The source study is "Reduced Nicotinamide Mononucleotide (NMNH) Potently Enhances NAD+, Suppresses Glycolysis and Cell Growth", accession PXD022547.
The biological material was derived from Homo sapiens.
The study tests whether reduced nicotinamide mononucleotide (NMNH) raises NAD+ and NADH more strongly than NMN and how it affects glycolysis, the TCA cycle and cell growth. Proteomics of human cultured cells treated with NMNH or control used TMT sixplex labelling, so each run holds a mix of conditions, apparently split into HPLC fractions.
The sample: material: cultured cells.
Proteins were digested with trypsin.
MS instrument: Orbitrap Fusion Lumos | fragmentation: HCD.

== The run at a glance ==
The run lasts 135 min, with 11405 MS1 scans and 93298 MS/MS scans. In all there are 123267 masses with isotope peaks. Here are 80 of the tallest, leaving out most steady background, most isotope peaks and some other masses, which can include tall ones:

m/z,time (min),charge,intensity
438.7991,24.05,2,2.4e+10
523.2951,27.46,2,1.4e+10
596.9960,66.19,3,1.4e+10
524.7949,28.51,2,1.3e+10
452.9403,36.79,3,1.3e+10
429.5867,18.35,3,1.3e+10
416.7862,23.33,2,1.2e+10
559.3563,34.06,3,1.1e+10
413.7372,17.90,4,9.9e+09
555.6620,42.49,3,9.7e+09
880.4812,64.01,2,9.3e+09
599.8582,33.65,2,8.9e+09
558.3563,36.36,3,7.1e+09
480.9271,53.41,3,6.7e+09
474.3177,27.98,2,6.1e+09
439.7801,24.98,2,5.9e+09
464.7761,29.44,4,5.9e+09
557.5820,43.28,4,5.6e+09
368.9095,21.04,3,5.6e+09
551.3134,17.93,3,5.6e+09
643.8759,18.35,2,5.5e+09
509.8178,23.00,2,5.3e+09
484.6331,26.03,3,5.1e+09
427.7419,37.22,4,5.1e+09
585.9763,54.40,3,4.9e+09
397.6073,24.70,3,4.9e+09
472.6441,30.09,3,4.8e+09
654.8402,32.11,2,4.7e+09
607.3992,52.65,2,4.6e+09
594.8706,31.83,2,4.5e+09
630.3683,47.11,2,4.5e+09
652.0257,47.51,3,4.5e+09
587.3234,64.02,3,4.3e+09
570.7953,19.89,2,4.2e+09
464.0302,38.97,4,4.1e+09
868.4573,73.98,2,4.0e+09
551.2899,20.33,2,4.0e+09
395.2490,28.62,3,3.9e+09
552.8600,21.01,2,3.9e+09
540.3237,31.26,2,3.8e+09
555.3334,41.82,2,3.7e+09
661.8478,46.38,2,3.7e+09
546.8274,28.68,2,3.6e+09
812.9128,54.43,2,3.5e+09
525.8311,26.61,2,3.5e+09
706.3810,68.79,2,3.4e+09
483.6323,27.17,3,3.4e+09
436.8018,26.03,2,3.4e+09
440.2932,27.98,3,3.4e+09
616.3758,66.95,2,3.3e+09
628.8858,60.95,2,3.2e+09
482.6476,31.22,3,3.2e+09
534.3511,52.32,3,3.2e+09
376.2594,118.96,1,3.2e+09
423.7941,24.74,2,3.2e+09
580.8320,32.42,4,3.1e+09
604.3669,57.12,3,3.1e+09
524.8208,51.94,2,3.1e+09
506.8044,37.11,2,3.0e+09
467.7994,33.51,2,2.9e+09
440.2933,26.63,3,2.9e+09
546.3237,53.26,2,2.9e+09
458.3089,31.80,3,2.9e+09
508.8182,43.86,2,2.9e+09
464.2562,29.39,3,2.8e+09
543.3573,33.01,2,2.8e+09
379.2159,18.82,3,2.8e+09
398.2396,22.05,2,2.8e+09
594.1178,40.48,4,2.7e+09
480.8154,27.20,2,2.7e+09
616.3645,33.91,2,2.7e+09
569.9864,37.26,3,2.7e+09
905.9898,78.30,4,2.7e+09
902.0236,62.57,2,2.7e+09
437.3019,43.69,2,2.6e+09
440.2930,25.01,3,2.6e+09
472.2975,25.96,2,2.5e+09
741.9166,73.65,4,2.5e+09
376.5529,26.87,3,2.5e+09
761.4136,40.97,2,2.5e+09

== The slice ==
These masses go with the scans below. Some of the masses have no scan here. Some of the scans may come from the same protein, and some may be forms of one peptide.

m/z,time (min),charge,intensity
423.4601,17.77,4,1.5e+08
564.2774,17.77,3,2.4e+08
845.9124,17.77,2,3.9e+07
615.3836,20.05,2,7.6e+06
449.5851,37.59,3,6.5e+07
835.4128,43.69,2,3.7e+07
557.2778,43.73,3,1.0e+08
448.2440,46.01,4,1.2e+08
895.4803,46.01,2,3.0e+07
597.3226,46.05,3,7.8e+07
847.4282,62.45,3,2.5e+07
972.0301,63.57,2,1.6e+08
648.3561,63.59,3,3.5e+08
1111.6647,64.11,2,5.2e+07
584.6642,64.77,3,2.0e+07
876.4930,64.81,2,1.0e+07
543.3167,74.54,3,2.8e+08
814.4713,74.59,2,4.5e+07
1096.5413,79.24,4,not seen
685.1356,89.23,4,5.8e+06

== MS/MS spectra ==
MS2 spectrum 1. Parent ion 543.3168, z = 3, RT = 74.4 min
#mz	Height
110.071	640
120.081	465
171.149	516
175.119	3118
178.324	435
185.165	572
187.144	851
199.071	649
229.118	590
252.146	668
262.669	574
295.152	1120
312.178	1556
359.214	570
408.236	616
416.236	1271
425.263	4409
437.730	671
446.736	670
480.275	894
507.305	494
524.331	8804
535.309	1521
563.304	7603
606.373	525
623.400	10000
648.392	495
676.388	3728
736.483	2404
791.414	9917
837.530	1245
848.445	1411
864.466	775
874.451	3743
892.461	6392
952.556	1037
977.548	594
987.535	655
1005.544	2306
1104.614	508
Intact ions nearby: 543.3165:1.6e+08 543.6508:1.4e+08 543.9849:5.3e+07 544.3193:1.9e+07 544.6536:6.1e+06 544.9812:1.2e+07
Peak labels:
m/z 175.119: y1
m/z 312.178: y2
m/z 425.263: y3
m/z 524.331: y4
m/z 262.669: y4++
m/z 623.400: y5
m/z 736.483: y6
m/z 837.530: y7
m/z 952.556: y8
m/z 359.214: b1
m/z 416.236: b2
m/z 563.304: b3
m/z 676.388: b4
m/z 791.414: b5
m/z 892.461: b6
m/z 1005.544: b7
m/z 1104.614: b8
m/z 295.152: y2-NH3
m/z 408.236: y3-NH3
m/z 507.305: y4-NH3
m/z 606.373: y5-NH3
m/z 874.451: b6-H2O
m/z 987.535: b7-H2O
m/z 535.309: a3
m/z 648.392: a4
m/z 864.466: a6
m/z 977.548: a7
m/z 229.118: LD internal
m/z 110.071: imm. H
m/z 120.081: imm. F
Plausible peptides:
  [+229.1629]-EGFLDTLVVLHR - very high, 99%
Source protein: Cyclin-dependent kinase inhibitor 2A (CDKN2A, P42771) (or a close relative)

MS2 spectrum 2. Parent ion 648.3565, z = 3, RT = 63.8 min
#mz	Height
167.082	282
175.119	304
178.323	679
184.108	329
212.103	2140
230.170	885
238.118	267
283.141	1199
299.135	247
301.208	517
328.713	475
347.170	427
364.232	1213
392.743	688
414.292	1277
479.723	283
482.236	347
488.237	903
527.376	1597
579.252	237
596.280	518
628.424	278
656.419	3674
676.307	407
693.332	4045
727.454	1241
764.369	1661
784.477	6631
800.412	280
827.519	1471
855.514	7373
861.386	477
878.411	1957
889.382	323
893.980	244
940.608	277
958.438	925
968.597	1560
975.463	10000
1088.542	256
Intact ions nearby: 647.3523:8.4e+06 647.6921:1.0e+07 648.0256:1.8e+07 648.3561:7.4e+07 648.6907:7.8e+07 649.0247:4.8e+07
Peak labels:
m/z 175.119: y1
m/z 482.236: y4
m/z 596.280: y5
m/z 693.332: y6
m/z 347.170: y6++
m/z 764.369: y7
m/z 878.411: y8
m/z 975.463: y9
m/z 488.237: y9++
m/z 1088.542: y10
m/z 301.208: b1
m/z 414.292: b2
m/z 527.376: b3
m/z 656.419: b4
m/z 727.454: b5
m/z 784.477: b6
m/z 855.514: b7
m/z 968.597: b8
m/z 579.252: y5-NH3
m/z 676.307: y6-NH3
m/z 861.386: y8-NH3
m/z 958.438: y9-NH3
m/z 479.723: y9-NH3++
m/z 628.424: a4
m/z 827.519: a7
m/z 940.608: a8
m/z 184.108: PN-CO internal
m/z 212.103: PN internal
m/z 283.141: PNA internal
m/z 299.135: PNS internal
m/z 230.170: intact tag
Plausible peptides:
  [+229.1629]-ALLEAGALPNAPNSYGR - very high, 99%
Source protein: Cyclin-dependent kinase inhibitor 2A (CDKN2A, P42771)

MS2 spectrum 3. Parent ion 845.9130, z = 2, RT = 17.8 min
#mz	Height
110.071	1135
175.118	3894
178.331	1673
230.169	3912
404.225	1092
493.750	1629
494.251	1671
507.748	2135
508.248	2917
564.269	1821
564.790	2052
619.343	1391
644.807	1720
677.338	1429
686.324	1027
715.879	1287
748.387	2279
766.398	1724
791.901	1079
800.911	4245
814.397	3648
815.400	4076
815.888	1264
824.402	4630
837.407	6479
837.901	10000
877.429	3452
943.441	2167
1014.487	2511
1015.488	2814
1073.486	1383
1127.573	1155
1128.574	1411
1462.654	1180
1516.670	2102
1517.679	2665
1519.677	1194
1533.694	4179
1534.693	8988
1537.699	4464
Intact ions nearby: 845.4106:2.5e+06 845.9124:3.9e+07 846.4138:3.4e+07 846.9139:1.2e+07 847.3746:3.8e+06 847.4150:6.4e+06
Peak labels:
m/z 175.118: y1
m/z 404.225: y3
m/z 677.338: y5
m/z 814.397: y6
m/z 943.441: y7
m/z 619.343: b3
m/z 748.387: b4
m/z 877.429: b5
m/z 1014.487: b6
m/z 507.748: b6++
m/z 1127.573: b7
m/z 837.407: prec-NH3++
m/z 110.071: imm. H
m/z 230.169: intact tag
m/z 1015.488: b6 isotope
m/z 1128.574: b7 isotope
Plausible peptides:
  C[+57.0215]TK[+229.1629]EEHLC[+57.0215]TQR - very high, 99%
Source protein: Isoform 2 of Tropomyosin alpha-3 chain (TPM3, P06753-2)

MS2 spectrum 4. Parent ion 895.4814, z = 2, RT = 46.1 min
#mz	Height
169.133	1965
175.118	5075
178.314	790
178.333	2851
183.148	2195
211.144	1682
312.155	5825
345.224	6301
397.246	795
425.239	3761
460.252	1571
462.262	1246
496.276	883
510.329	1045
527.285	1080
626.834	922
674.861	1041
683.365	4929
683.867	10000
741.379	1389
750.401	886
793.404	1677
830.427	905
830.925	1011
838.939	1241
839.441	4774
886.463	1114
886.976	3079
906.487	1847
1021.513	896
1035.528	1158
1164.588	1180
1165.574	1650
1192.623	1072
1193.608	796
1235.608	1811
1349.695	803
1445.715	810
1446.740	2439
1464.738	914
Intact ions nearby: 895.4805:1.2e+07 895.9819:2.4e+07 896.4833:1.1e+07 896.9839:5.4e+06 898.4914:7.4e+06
Peak labels:
m/z 175.118: y1
m/z 345.224: y3
m/z 460.252: y4
m/z 462.262: y8++
m/z 683.365: y12++
m/z 838.939: y15++
m/z 211.144: b2
m/z 425.239: b4
m/z 793.404: y7-NH3
m/z 906.487: y8-NH3
m/z 1035.528: y9-NH3
m/z 1164.588: y10-NH3
m/z 1235.608: y11-NH3
m/z 830.427: y15-NH3++
m/z 183.148: a2
m/z 397.246: a4
m/z 886.976: prec-NH3++
m/z 312.155: PVD internal
m/z 496.276: PVDLA internal
m/z 830.925: y15-NH3++ isotope
Plausible peptides:
  LPVDLAEELGHRDVAR - very high, 99%
Source protein: Cyclin-dependent kinase inhibitor 2A (CDKN2A, P42771)

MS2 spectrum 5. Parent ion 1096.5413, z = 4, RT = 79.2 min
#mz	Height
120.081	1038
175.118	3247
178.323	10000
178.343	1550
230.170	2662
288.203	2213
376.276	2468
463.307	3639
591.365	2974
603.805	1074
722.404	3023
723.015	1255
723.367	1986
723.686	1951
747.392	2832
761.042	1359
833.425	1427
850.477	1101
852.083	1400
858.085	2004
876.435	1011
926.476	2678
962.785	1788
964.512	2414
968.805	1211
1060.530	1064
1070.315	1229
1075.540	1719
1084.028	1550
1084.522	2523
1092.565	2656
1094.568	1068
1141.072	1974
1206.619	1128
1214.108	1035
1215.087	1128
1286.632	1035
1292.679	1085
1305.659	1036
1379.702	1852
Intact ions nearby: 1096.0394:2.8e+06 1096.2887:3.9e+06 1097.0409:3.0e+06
Peak labels:
m/z 376.276: y1
m/z 463.307: y2
m/z 591.365: y3
m/z 722.404: y4
m/z 850.477: y5
m/z 964.512: y6
m/z 1092.565: y7
m/z 1292.679: y9
m/z 1379.702: y10
m/z 747.392: b5
m/z 1206.619: b9
m/z 1305.659: b10
m/z 876.435: b14++
m/z 1084.028: b19++
m/z 723.015: b19+++
m/z 1214.108: b21++
m/z 833.425: y5-NH3
m/z 1075.540: y7-NH3
m/z 120.081: imm. F
m/z 230.170: intact tag
m/z 1084.522: b19++ isotope
Plausible peptides:
  [+229.1629]-SMIGEPTNFVHTAHVGSGDLFSGMNSVSSIQNQMQSK[+229.1629] selected as M+2 - high, 90%
Source protein: CDC42 small effector protein 2 (CDC42SE2, Q9NRR3)

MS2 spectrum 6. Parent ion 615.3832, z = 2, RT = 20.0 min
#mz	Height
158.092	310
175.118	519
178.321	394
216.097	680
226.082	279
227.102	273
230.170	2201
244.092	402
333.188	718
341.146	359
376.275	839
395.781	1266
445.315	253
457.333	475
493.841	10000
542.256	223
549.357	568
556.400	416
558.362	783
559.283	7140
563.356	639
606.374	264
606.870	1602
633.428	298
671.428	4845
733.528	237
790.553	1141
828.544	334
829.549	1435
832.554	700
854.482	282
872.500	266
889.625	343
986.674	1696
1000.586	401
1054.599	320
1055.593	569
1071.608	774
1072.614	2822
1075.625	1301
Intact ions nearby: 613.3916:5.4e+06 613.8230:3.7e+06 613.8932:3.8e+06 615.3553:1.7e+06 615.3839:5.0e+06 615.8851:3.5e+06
Peak labels:
m/z 376.275: y1
m/z 733.528: y2
m/z 790.553: y3
m/z 889.625: y4
m/z 445.315: y4++
m/z 986.674: y5
m/z 493.841: y5++
m/z 558.362: y6++
m/z 244.092: b2
m/z 341.146: b3
m/z 549.357: y6-H2O++
m/z 226.082: b2-H2O
m/z 216.097: a2
m/z 606.374: prec-H2O++
m/z 606.870: prec-NH3++
m/z 227.102: EP internal
m/z 230.170: intact tag
Plausible peptides:
  NEPVGK[+229.1629]K[+229.1629] - very high, 99%
Source protein: Scaffold attachment factor B1 (SAFB, Q15424)

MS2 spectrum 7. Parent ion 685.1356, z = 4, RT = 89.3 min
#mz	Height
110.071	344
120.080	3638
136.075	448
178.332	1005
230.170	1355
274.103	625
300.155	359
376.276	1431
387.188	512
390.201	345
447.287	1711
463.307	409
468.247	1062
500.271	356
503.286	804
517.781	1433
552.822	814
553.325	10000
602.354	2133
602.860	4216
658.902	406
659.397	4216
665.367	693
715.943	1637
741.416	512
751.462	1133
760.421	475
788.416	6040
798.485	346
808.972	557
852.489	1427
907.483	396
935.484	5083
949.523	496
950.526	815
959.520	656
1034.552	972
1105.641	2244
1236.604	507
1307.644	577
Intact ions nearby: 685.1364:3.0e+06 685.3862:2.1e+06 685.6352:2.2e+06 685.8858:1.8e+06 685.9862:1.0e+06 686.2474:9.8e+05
Peak labels:
m/z 376.276: y1
m/z 447.287: y3++
m/z 1105.641: y5
m/z 553.325: y5++
m/z 602.860: y6++
m/z 659.397: y7++
m/z 715.943: y8++
m/z 751.462: y9++
m/z 808.972: y10++
m/z 852.489: y11++
m/z 390.201: b1
m/z 503.286: b2
m/z 602.354: b3
m/z 788.416: b5
m/z 935.484: b6
m/z 1034.552: b7
m/z 1236.604: b9
m/z 1307.644: b10
m/z 760.421: a5
m/z 907.483: a6
m/z 274.103: SDA internal
m/z 300.155: DAL internal
m/z 387.188: SDAL internal
m/z 120.080: imm. F
m/z 230.170: intact tag
Plausible peptides:
  [+229.1629]-C[+57.0215]LVGEFVSDALLVPDK[+229.1629]C[+57.0215]K[+229.1629] - very high, 99%
Source protein: Amyloid-beta precursor protein (APP, P05067)

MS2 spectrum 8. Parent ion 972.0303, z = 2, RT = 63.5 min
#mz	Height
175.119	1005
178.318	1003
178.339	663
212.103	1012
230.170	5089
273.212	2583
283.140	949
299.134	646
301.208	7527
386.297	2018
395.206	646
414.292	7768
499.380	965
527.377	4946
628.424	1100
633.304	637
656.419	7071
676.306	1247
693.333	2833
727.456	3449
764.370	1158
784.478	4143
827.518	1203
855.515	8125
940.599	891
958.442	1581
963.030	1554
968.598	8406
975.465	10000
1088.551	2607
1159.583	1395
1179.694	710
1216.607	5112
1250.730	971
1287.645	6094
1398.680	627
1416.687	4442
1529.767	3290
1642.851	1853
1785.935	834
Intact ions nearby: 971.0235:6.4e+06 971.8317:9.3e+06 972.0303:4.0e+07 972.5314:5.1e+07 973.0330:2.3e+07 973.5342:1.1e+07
The same neutral mass as scan 2, in a different charge state and at about the same time. Recurring here: scan 2's b6, b7, b8, y1, y6, y7, y9 and y10.
Peak labels:
m/z 175.119: y1
m/z 395.206: y3
m/z 693.333: y6
m/z 764.370: y7
m/z 975.465: y9
m/z 1088.551: y10
m/z 1159.583: y11
m/z 1216.607: y12
m/z 1287.645: y13
m/z 1416.687: y14
m/z 1529.767: y15
m/z 1642.851: y16
m/z 301.208: b1
m/z 414.292: b2
m/z 527.377: b3
m/z 656.419: b4
m/z 727.456: b5
m/z 784.478: b6
m/z 855.515: b7
m/z 968.598: b8
m/z 1179.694: b10
m/z 1250.730: b11
m/z 676.306: y6-NH3
m/z 958.442: y9-NH3
m/z 1398.680: y14-H2O
m/z 273.212: a1
m/z 386.297: a2
m/z 499.380: a3
m/z 628.424: a4
m/z 827.518: a7
m/z 940.599: a8
m/z 963.030: prec-H2O++
m/z 212.103: PN internal
m/z 283.140: PNA internal
m/z 299.134: PNS internal
m/z 230.170: intact tag
Plausible peptides:
  [+229.1629]-ALLEAGALPNAPNSYGR - very high, 99%
Source protein: Cyclin-dependent kinase inhibitor 2A (CDKN2A, P42771)

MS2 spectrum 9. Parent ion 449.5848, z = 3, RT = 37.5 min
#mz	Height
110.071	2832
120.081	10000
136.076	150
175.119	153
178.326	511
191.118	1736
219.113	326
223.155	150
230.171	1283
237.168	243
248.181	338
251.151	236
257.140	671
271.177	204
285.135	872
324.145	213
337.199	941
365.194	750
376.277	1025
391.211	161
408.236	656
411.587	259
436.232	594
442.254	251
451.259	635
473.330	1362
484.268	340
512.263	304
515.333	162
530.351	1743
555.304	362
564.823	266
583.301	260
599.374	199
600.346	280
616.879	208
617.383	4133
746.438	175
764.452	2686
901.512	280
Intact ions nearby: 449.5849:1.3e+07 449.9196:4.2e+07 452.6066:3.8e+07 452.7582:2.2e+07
Peak labels:
m/z 376.277: y1
m/z 473.330: y2
m/z 237.168: y2++
m/z 530.351: y3
m/z 617.383: y4
m/z 599.374: y4-H2O
m/z 230.171: intact tag
Plausible peptides:
  [+229.1629]-NGSPGSSGPK[+229.1629] selected as M+1 - very low, 15%
  [+229.1629]-N[+0.9840]GSPGSSGPK[+229.1629] - very low, 10%
Either deamidation, or the instrument picked a heavier isotope.
Source protein: Collagen alpha-1(VII) chain (COL7A1, Q02388), if the peptide is right

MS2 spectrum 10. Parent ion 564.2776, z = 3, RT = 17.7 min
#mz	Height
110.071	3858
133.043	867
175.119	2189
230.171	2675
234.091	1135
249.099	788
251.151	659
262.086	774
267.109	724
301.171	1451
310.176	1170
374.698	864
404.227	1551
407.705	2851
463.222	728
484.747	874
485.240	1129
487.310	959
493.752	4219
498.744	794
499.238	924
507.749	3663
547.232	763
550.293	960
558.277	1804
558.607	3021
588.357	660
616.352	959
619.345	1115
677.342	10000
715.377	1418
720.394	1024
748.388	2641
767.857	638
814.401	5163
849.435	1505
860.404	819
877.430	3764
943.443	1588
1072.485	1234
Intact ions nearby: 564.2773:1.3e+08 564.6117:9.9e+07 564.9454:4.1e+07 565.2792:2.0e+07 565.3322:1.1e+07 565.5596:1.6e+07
The same neutral mass as scan 3, in a different charge state and at about the same time. Recurring here: that scan's b4, b5, b6++, y1, y3, y5, y6 and y7.
Peak labels:
m/z 175.119: y1
m/z 404.227: y3
m/z 677.342: y5
m/z 814.401: y6
m/z 407.705: y6++
m/z 943.443: y7
m/z 1072.485: y8
m/z 715.377: y9++
m/z 262.086: b2
m/z 619.345: b3
m/z 310.176: b3++
m/z 748.388: b4
m/z 374.698: b4++
m/z 877.430: b5
m/z 507.749: b6++
m/z 547.232: y4-NH3
m/z 463.222: y7-H2O++
m/z 301.171: b3-H2O++
m/z 860.404: b5-NH3
m/z 498.744: b6-H2O++
m/z 499.238: b6-NH3++
m/z 133.043: a1
m/z 234.091: a2
m/z 720.394: a4
m/z 849.435: a5
m/z 558.277: prec-H2O+++
m/z 558.607: prec-NH3+++
m/z 249.099: EH-H2O internal
m/z 251.151: HL internal
m/z 267.109: EH internal
m/z 487.310: K[+229.1629]E internal
m/z 588.357: TK[+229.1629]E internal
m/z 616.352: K[+229.1629]EE internal
m/z 110.071: imm. H
m/z 230.171: intact tag
Plausible peptides:
  C[+57.0215]TK[+229.1629]EEHLC[+57.0215]TQR - very high, 99%
Source protein: Isoform 2 of Tropomyosin alpha-3 chain (TPM3, P06753-2)

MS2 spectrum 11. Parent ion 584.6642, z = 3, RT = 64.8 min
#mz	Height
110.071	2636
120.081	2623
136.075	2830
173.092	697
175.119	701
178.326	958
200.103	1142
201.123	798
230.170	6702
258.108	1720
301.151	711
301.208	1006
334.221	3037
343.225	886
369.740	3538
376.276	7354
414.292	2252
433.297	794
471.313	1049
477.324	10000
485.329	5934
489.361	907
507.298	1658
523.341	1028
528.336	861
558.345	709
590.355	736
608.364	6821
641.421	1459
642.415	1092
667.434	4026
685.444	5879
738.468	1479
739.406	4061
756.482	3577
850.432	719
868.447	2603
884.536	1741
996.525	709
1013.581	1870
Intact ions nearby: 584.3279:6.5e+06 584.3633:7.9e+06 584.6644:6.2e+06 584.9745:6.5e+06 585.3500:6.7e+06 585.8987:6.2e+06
Peak labels:
m/z 376.276: y1
m/z 477.324: y2
m/z 608.364: y3
m/z 739.406: y4
m/z 868.447: y5
m/z 301.208: b1
m/z 414.292: b2
m/z 485.329: b3
m/z 685.444: b5
m/z 756.482: b6
m/z 884.536: b7
m/z 1013.581: b8
m/z 590.355: y3-H2O
m/z 850.432: y5-H2O
m/z 667.434: b5-H2O
m/z 738.468: b6-H2O
m/z 173.092: TA internal
m/z 200.103: AQ internal
m/z 201.123: VT internal
m/z 258.108: QE internal
m/z 301.151: TAQ internal
m/z 230.170: intact tag
Plausible peptides:
  [+229.1629]-AIAVTAQEMMTK[+229.1629] - very high, 99%
Source protein: Talin-2 (TLN2, Q9Y4G6)

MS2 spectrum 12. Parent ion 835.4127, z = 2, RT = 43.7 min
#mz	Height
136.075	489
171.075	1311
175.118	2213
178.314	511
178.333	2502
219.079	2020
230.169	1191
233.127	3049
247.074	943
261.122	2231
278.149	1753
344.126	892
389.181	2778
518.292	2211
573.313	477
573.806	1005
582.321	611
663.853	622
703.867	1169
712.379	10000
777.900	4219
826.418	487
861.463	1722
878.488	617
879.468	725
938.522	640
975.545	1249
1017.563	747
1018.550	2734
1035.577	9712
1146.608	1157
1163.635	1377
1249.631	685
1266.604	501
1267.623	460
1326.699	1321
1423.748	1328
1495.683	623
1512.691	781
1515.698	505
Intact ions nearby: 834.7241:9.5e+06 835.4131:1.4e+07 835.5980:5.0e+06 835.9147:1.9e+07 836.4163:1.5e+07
Peak labels:
m/z 175.118: y1
m/z 938.522: y6
m/z 1035.577: y7
m/z 518.292: y7++
m/z 1163.635: y8
m/z 582.321: y8++
m/z 1326.699: y9
m/z 663.853: y9++
m/z 1423.748: y10
m/z 712.379: y10++
m/z 777.900: y11++
m/z 247.074: b2
m/z 344.126: b3
m/z 1017.563: y7-H2O
m/z 1018.550: y7-NH3
m/z 1146.608: y8-NH3
m/z 573.313: y8-H2O++
m/z 573.806: y8-NH3++
m/z 703.867: y10-NH3++
m/z 219.079: a2
m/z 233.127: PY-CO internal
m/z 261.122: PY internal
m/z 389.181: PYQ internal
m/z 861.463: PFSK[+229.1629]GD internal
m/z 136.075: imm. Y
m/z 230.169: intact tag
Plausible peptides:
  DMPYQPFSK[+229.1629]GDR - very high, 99%
Source protein: Eukaryotic translation initiation factor 3 subunit D (EIF3D, O15371)

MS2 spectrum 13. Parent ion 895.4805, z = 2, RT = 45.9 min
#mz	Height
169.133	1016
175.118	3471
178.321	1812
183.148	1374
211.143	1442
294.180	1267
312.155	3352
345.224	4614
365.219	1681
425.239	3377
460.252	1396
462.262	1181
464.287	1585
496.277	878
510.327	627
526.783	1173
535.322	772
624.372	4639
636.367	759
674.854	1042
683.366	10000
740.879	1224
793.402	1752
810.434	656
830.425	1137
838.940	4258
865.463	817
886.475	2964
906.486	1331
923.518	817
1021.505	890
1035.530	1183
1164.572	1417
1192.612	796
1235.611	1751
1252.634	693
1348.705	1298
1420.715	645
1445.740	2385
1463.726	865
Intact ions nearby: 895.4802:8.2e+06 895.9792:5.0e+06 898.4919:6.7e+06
The same precursor as scan 4 and at about the same time. Recurring here: that scan's b2, b4, y1, y3, y4, y8++, y12++ and y15++.
Peak labels:
m/z 175.118: y1
m/z 345.224: y3
m/z 460.252: y4
m/z 810.434: y7
m/z 923.518: y8
m/z 462.262: y8++
m/z 526.783: y9++
m/z 1252.634: y11
m/z 683.366: y12++
m/z 740.879: y13++
m/z 838.940: y15++
m/z 211.143: b2
m/z 425.239: b4
m/z 1445.740: b13
m/z 793.402: y7-NH3
m/z 906.486: y8-NH3
m/z 1035.530: y9-NH3
m/z 1164.572: y10-NH3
m/z 1235.611: y11-NH3
m/z 1348.705: y12-NH3
m/z 674.854: y12-NH3++
m/z 1463.726: y13-NH3
m/z 830.425: y15-NH3++
m/z 183.148: a2
m/z 886.475: prec-H2O++
m/z 312.155: PVD internal
m/z 496.277: PVDLA internal
Plausible peptides:
  LPVDLAEELGHRDVAR - very high, 99%
Source protein: Cyclin-dependent kinase inhibitor 2A (CDKN2A, P42771)

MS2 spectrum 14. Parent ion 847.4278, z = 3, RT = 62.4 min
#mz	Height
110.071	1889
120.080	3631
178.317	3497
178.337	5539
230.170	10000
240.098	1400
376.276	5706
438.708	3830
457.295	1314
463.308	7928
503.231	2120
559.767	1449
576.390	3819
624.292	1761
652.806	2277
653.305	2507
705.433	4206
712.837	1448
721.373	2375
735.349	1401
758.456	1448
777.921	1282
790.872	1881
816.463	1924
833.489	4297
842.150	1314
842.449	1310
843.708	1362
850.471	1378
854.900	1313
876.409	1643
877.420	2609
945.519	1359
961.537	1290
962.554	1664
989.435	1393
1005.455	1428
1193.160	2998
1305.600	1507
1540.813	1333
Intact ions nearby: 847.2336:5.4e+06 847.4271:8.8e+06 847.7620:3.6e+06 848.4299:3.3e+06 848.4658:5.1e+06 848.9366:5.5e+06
Peak labels:
m/z 376.276: y1
m/z 463.308: y2
m/z 576.390: y3
m/z 705.433: y4
m/z 833.489: y5
m/z 961.537: y6
m/z 876.409: b5
m/z 438.708: b5++
m/z 1005.455: b6
m/z 503.231: b6++
m/z 559.767: b7++
m/z 624.292: b8++
m/z 652.806: b9++
m/z 816.463: y5-NH3
m/z 120.080: imm. F
m/z 230.170: intact tag
m/z 653.305: b9++ isotope
Plausible peptides:
  [+229.1629]-RDEMDELEGFQQQELSK[+229.1629] - very high, 99%
Source protein: Golgin subfamily A member 1 (GOLGA1, Q92805)

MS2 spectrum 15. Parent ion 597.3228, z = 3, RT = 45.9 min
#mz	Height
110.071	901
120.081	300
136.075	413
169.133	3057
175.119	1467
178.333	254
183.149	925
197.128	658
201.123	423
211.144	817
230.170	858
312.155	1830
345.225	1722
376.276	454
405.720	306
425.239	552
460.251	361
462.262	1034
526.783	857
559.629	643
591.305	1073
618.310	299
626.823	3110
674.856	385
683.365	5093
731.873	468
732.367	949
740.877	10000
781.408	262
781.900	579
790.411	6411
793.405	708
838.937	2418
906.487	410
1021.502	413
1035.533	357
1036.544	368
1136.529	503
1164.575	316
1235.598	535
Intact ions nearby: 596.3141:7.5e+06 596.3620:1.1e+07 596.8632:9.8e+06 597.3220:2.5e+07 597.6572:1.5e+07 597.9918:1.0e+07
The same neutral mass as scan 13, at another charge and at about the same time. Recurring here: scan 13's y1, y3, y4, y8++, y9++, y12++, y13++ and y15++.
Peak labels:
m/z 175.119: y1
m/z 345.225: y3
m/z 460.251: y4
m/z 405.720: y7++
m/z 462.262: y8++
m/z 526.783: y9++
m/z 591.305: y10++
m/z 626.823: y11++
m/z 683.365: y12++
m/z 740.877: y13++
m/z 790.411: y14++
m/z 838.937: y15++
m/z 559.629: y15+++
m/z 211.144: b2
m/z 425.239: b4
m/z 793.405: y7-NH3
m/z 906.487: y8-NH3
m/z 1035.533: y9-NH3
m/z 1164.575: y10-NH3
m/z 618.310: y11-NH3++
m/z 674.856: y12-NH3++
m/z 731.873: y13-H2O++
m/z 732.367: y13-NH3++
m/z 781.408: y14-H2O++
m/z 781.900: y14-NH3++
m/z 183.149: a2
m/z 169.133: PV-CO internal
m/z 197.128: PV internal
m/z 312.155: PVD internal
m/z 110.071: imm. H
m/z 1036.544: y9-NH3 isotope
Plausible peptides:
  LPVDLAEELGHRDVAR - very high, 99%
Source protein: Cyclin-dependent kinase inhibitor 2A (CDKN2A, P42771)

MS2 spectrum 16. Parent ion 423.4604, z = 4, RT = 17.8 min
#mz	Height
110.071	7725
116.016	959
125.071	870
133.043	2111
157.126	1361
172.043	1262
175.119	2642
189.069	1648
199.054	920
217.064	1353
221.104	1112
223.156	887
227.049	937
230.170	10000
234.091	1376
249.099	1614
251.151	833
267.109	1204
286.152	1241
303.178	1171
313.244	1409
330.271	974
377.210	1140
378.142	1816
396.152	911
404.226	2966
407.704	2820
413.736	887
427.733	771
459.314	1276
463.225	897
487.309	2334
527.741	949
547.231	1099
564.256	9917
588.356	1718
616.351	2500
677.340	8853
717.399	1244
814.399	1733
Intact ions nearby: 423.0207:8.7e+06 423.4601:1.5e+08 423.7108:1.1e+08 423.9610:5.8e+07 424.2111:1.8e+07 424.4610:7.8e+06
Same neutral mass as scan 3, at another charge and at about the same time. Shared peaks include that scan's y1, y3, y5 and y6.
Peak labels:
m/z 175.119: y1
m/z 303.178: y2
m/z 404.226: y3
m/z 564.256: y4
m/z 677.340: y5
m/z 814.399: y6
m/z 407.704: y6++
m/z 286.152: y2-NH3
m/z 547.231: y4-NH3
m/z 463.225: y7-H2O++
m/z 527.741: y8-H2O++
m/z 133.043: a1
m/z 234.091: a2
m/z 223.156: HL-CO internal
m/z 249.099: EH-H2O internal
m/z 251.151: HL internal
m/z 267.109: EH internal
m/z 378.142: EEH-H2O internal
m/z 396.152: EEH internal
m/z 459.314: TK[+229.1629] internal
m/z 487.309: K[+229.1629]E internal
m/z 588.356: TK[+229.1629]E internal
m/z 616.351: K[+229.1629]EE internal
m/z 717.399: TK[+229.1629]EE internal
m/z 110.071: imm. H
m/z 230.170: intact tag
Plausible peptides:
  C[+57.0215]TK[+229.1629]EEHLC[+57.0215]TQR - very high, 99%
Source protein: Isoform 2 of Tropomyosin alpha-3 chain (TPM3, P06753-2)

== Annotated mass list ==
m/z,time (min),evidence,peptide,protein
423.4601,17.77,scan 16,C[+57.0215]TK[+229.1629]EEHLC[+57.0215]TQR,TPM3
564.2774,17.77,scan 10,C[+57.0215]TK[+229.1629]EEHLC[+57.0215]TQR,TPM3
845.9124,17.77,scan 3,C[+57.0215]TK[+229.1629]EEHLC[+57.0215]TQR,TPM3
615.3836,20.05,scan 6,NEPVGK[+229.1629]K[+229.1629],SAFB
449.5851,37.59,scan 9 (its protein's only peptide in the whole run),[+229.1629]-NGSPGSSGPK[+229.1629] selected as M+1 (only a guess),"COL7A1, if the peptide is right (rests on one peptide)"
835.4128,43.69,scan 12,DMPYQPFSK[+229.1629]GDR,EIF3D
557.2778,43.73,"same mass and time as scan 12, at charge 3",DMPYQPFSK[+229.1629]GDR,EIF3D
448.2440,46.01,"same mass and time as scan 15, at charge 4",LPVDLAEELGHRDVAR,CDKN2A
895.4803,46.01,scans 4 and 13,LPVDLAEELGHRDVAR,CDKN2A
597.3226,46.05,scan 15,LPVDLAEELGHRDVAR,CDKN2A
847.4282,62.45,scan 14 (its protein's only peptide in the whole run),[+229.1629]-RDEMDELEGFQQQELSK[+229.1629],GOLGA1 (rests on one peptide)
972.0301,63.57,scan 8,[+229.1629]-ALLEAGALPNAPNSYGR,CDKN2A
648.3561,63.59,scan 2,[+229.1629]-ALLEAGALPNAPNSYGR,CDKN2A
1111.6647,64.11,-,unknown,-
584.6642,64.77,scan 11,[+229.1629]-AIAVTAQEMMTK[+229.1629],TLN2
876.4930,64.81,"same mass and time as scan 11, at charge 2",[+229.1629]-AIAVTAQEMMTK[+229.1629],TLN2
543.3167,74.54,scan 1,[+229.1629]-EGFLDTLVVLHR,CDKN2A (or a close relative)
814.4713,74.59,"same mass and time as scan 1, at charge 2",[+229.1629]-EGFLDTLVVLHR,CDKN2A (or a close relative)
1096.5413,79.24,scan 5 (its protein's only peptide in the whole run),[+229.1629]-SMIGEPTNFVHTAHVGSGDLFSGMNSVSSIQNQMQSK[+229.1629] selected as M+2,CDC42SE2 (rests on one peptide)
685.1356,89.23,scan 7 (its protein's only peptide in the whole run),[+229.1629]-C[+57.0215]LVGEFVSDALLVPDK[+229.1629]C[+57.0215]K[+229.1629],APP (rests on one peptide)

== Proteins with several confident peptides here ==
- Scans 1, 2, 4, 8, 13 and 15: 3 peptides of Cyclin-dependent kinase inhibitor 2A (CDKN2A, P42771). These scans cover residues 30-46, 88-99 and 113-128 of its 156 residues. 1 of the peptides could also come from a close relative.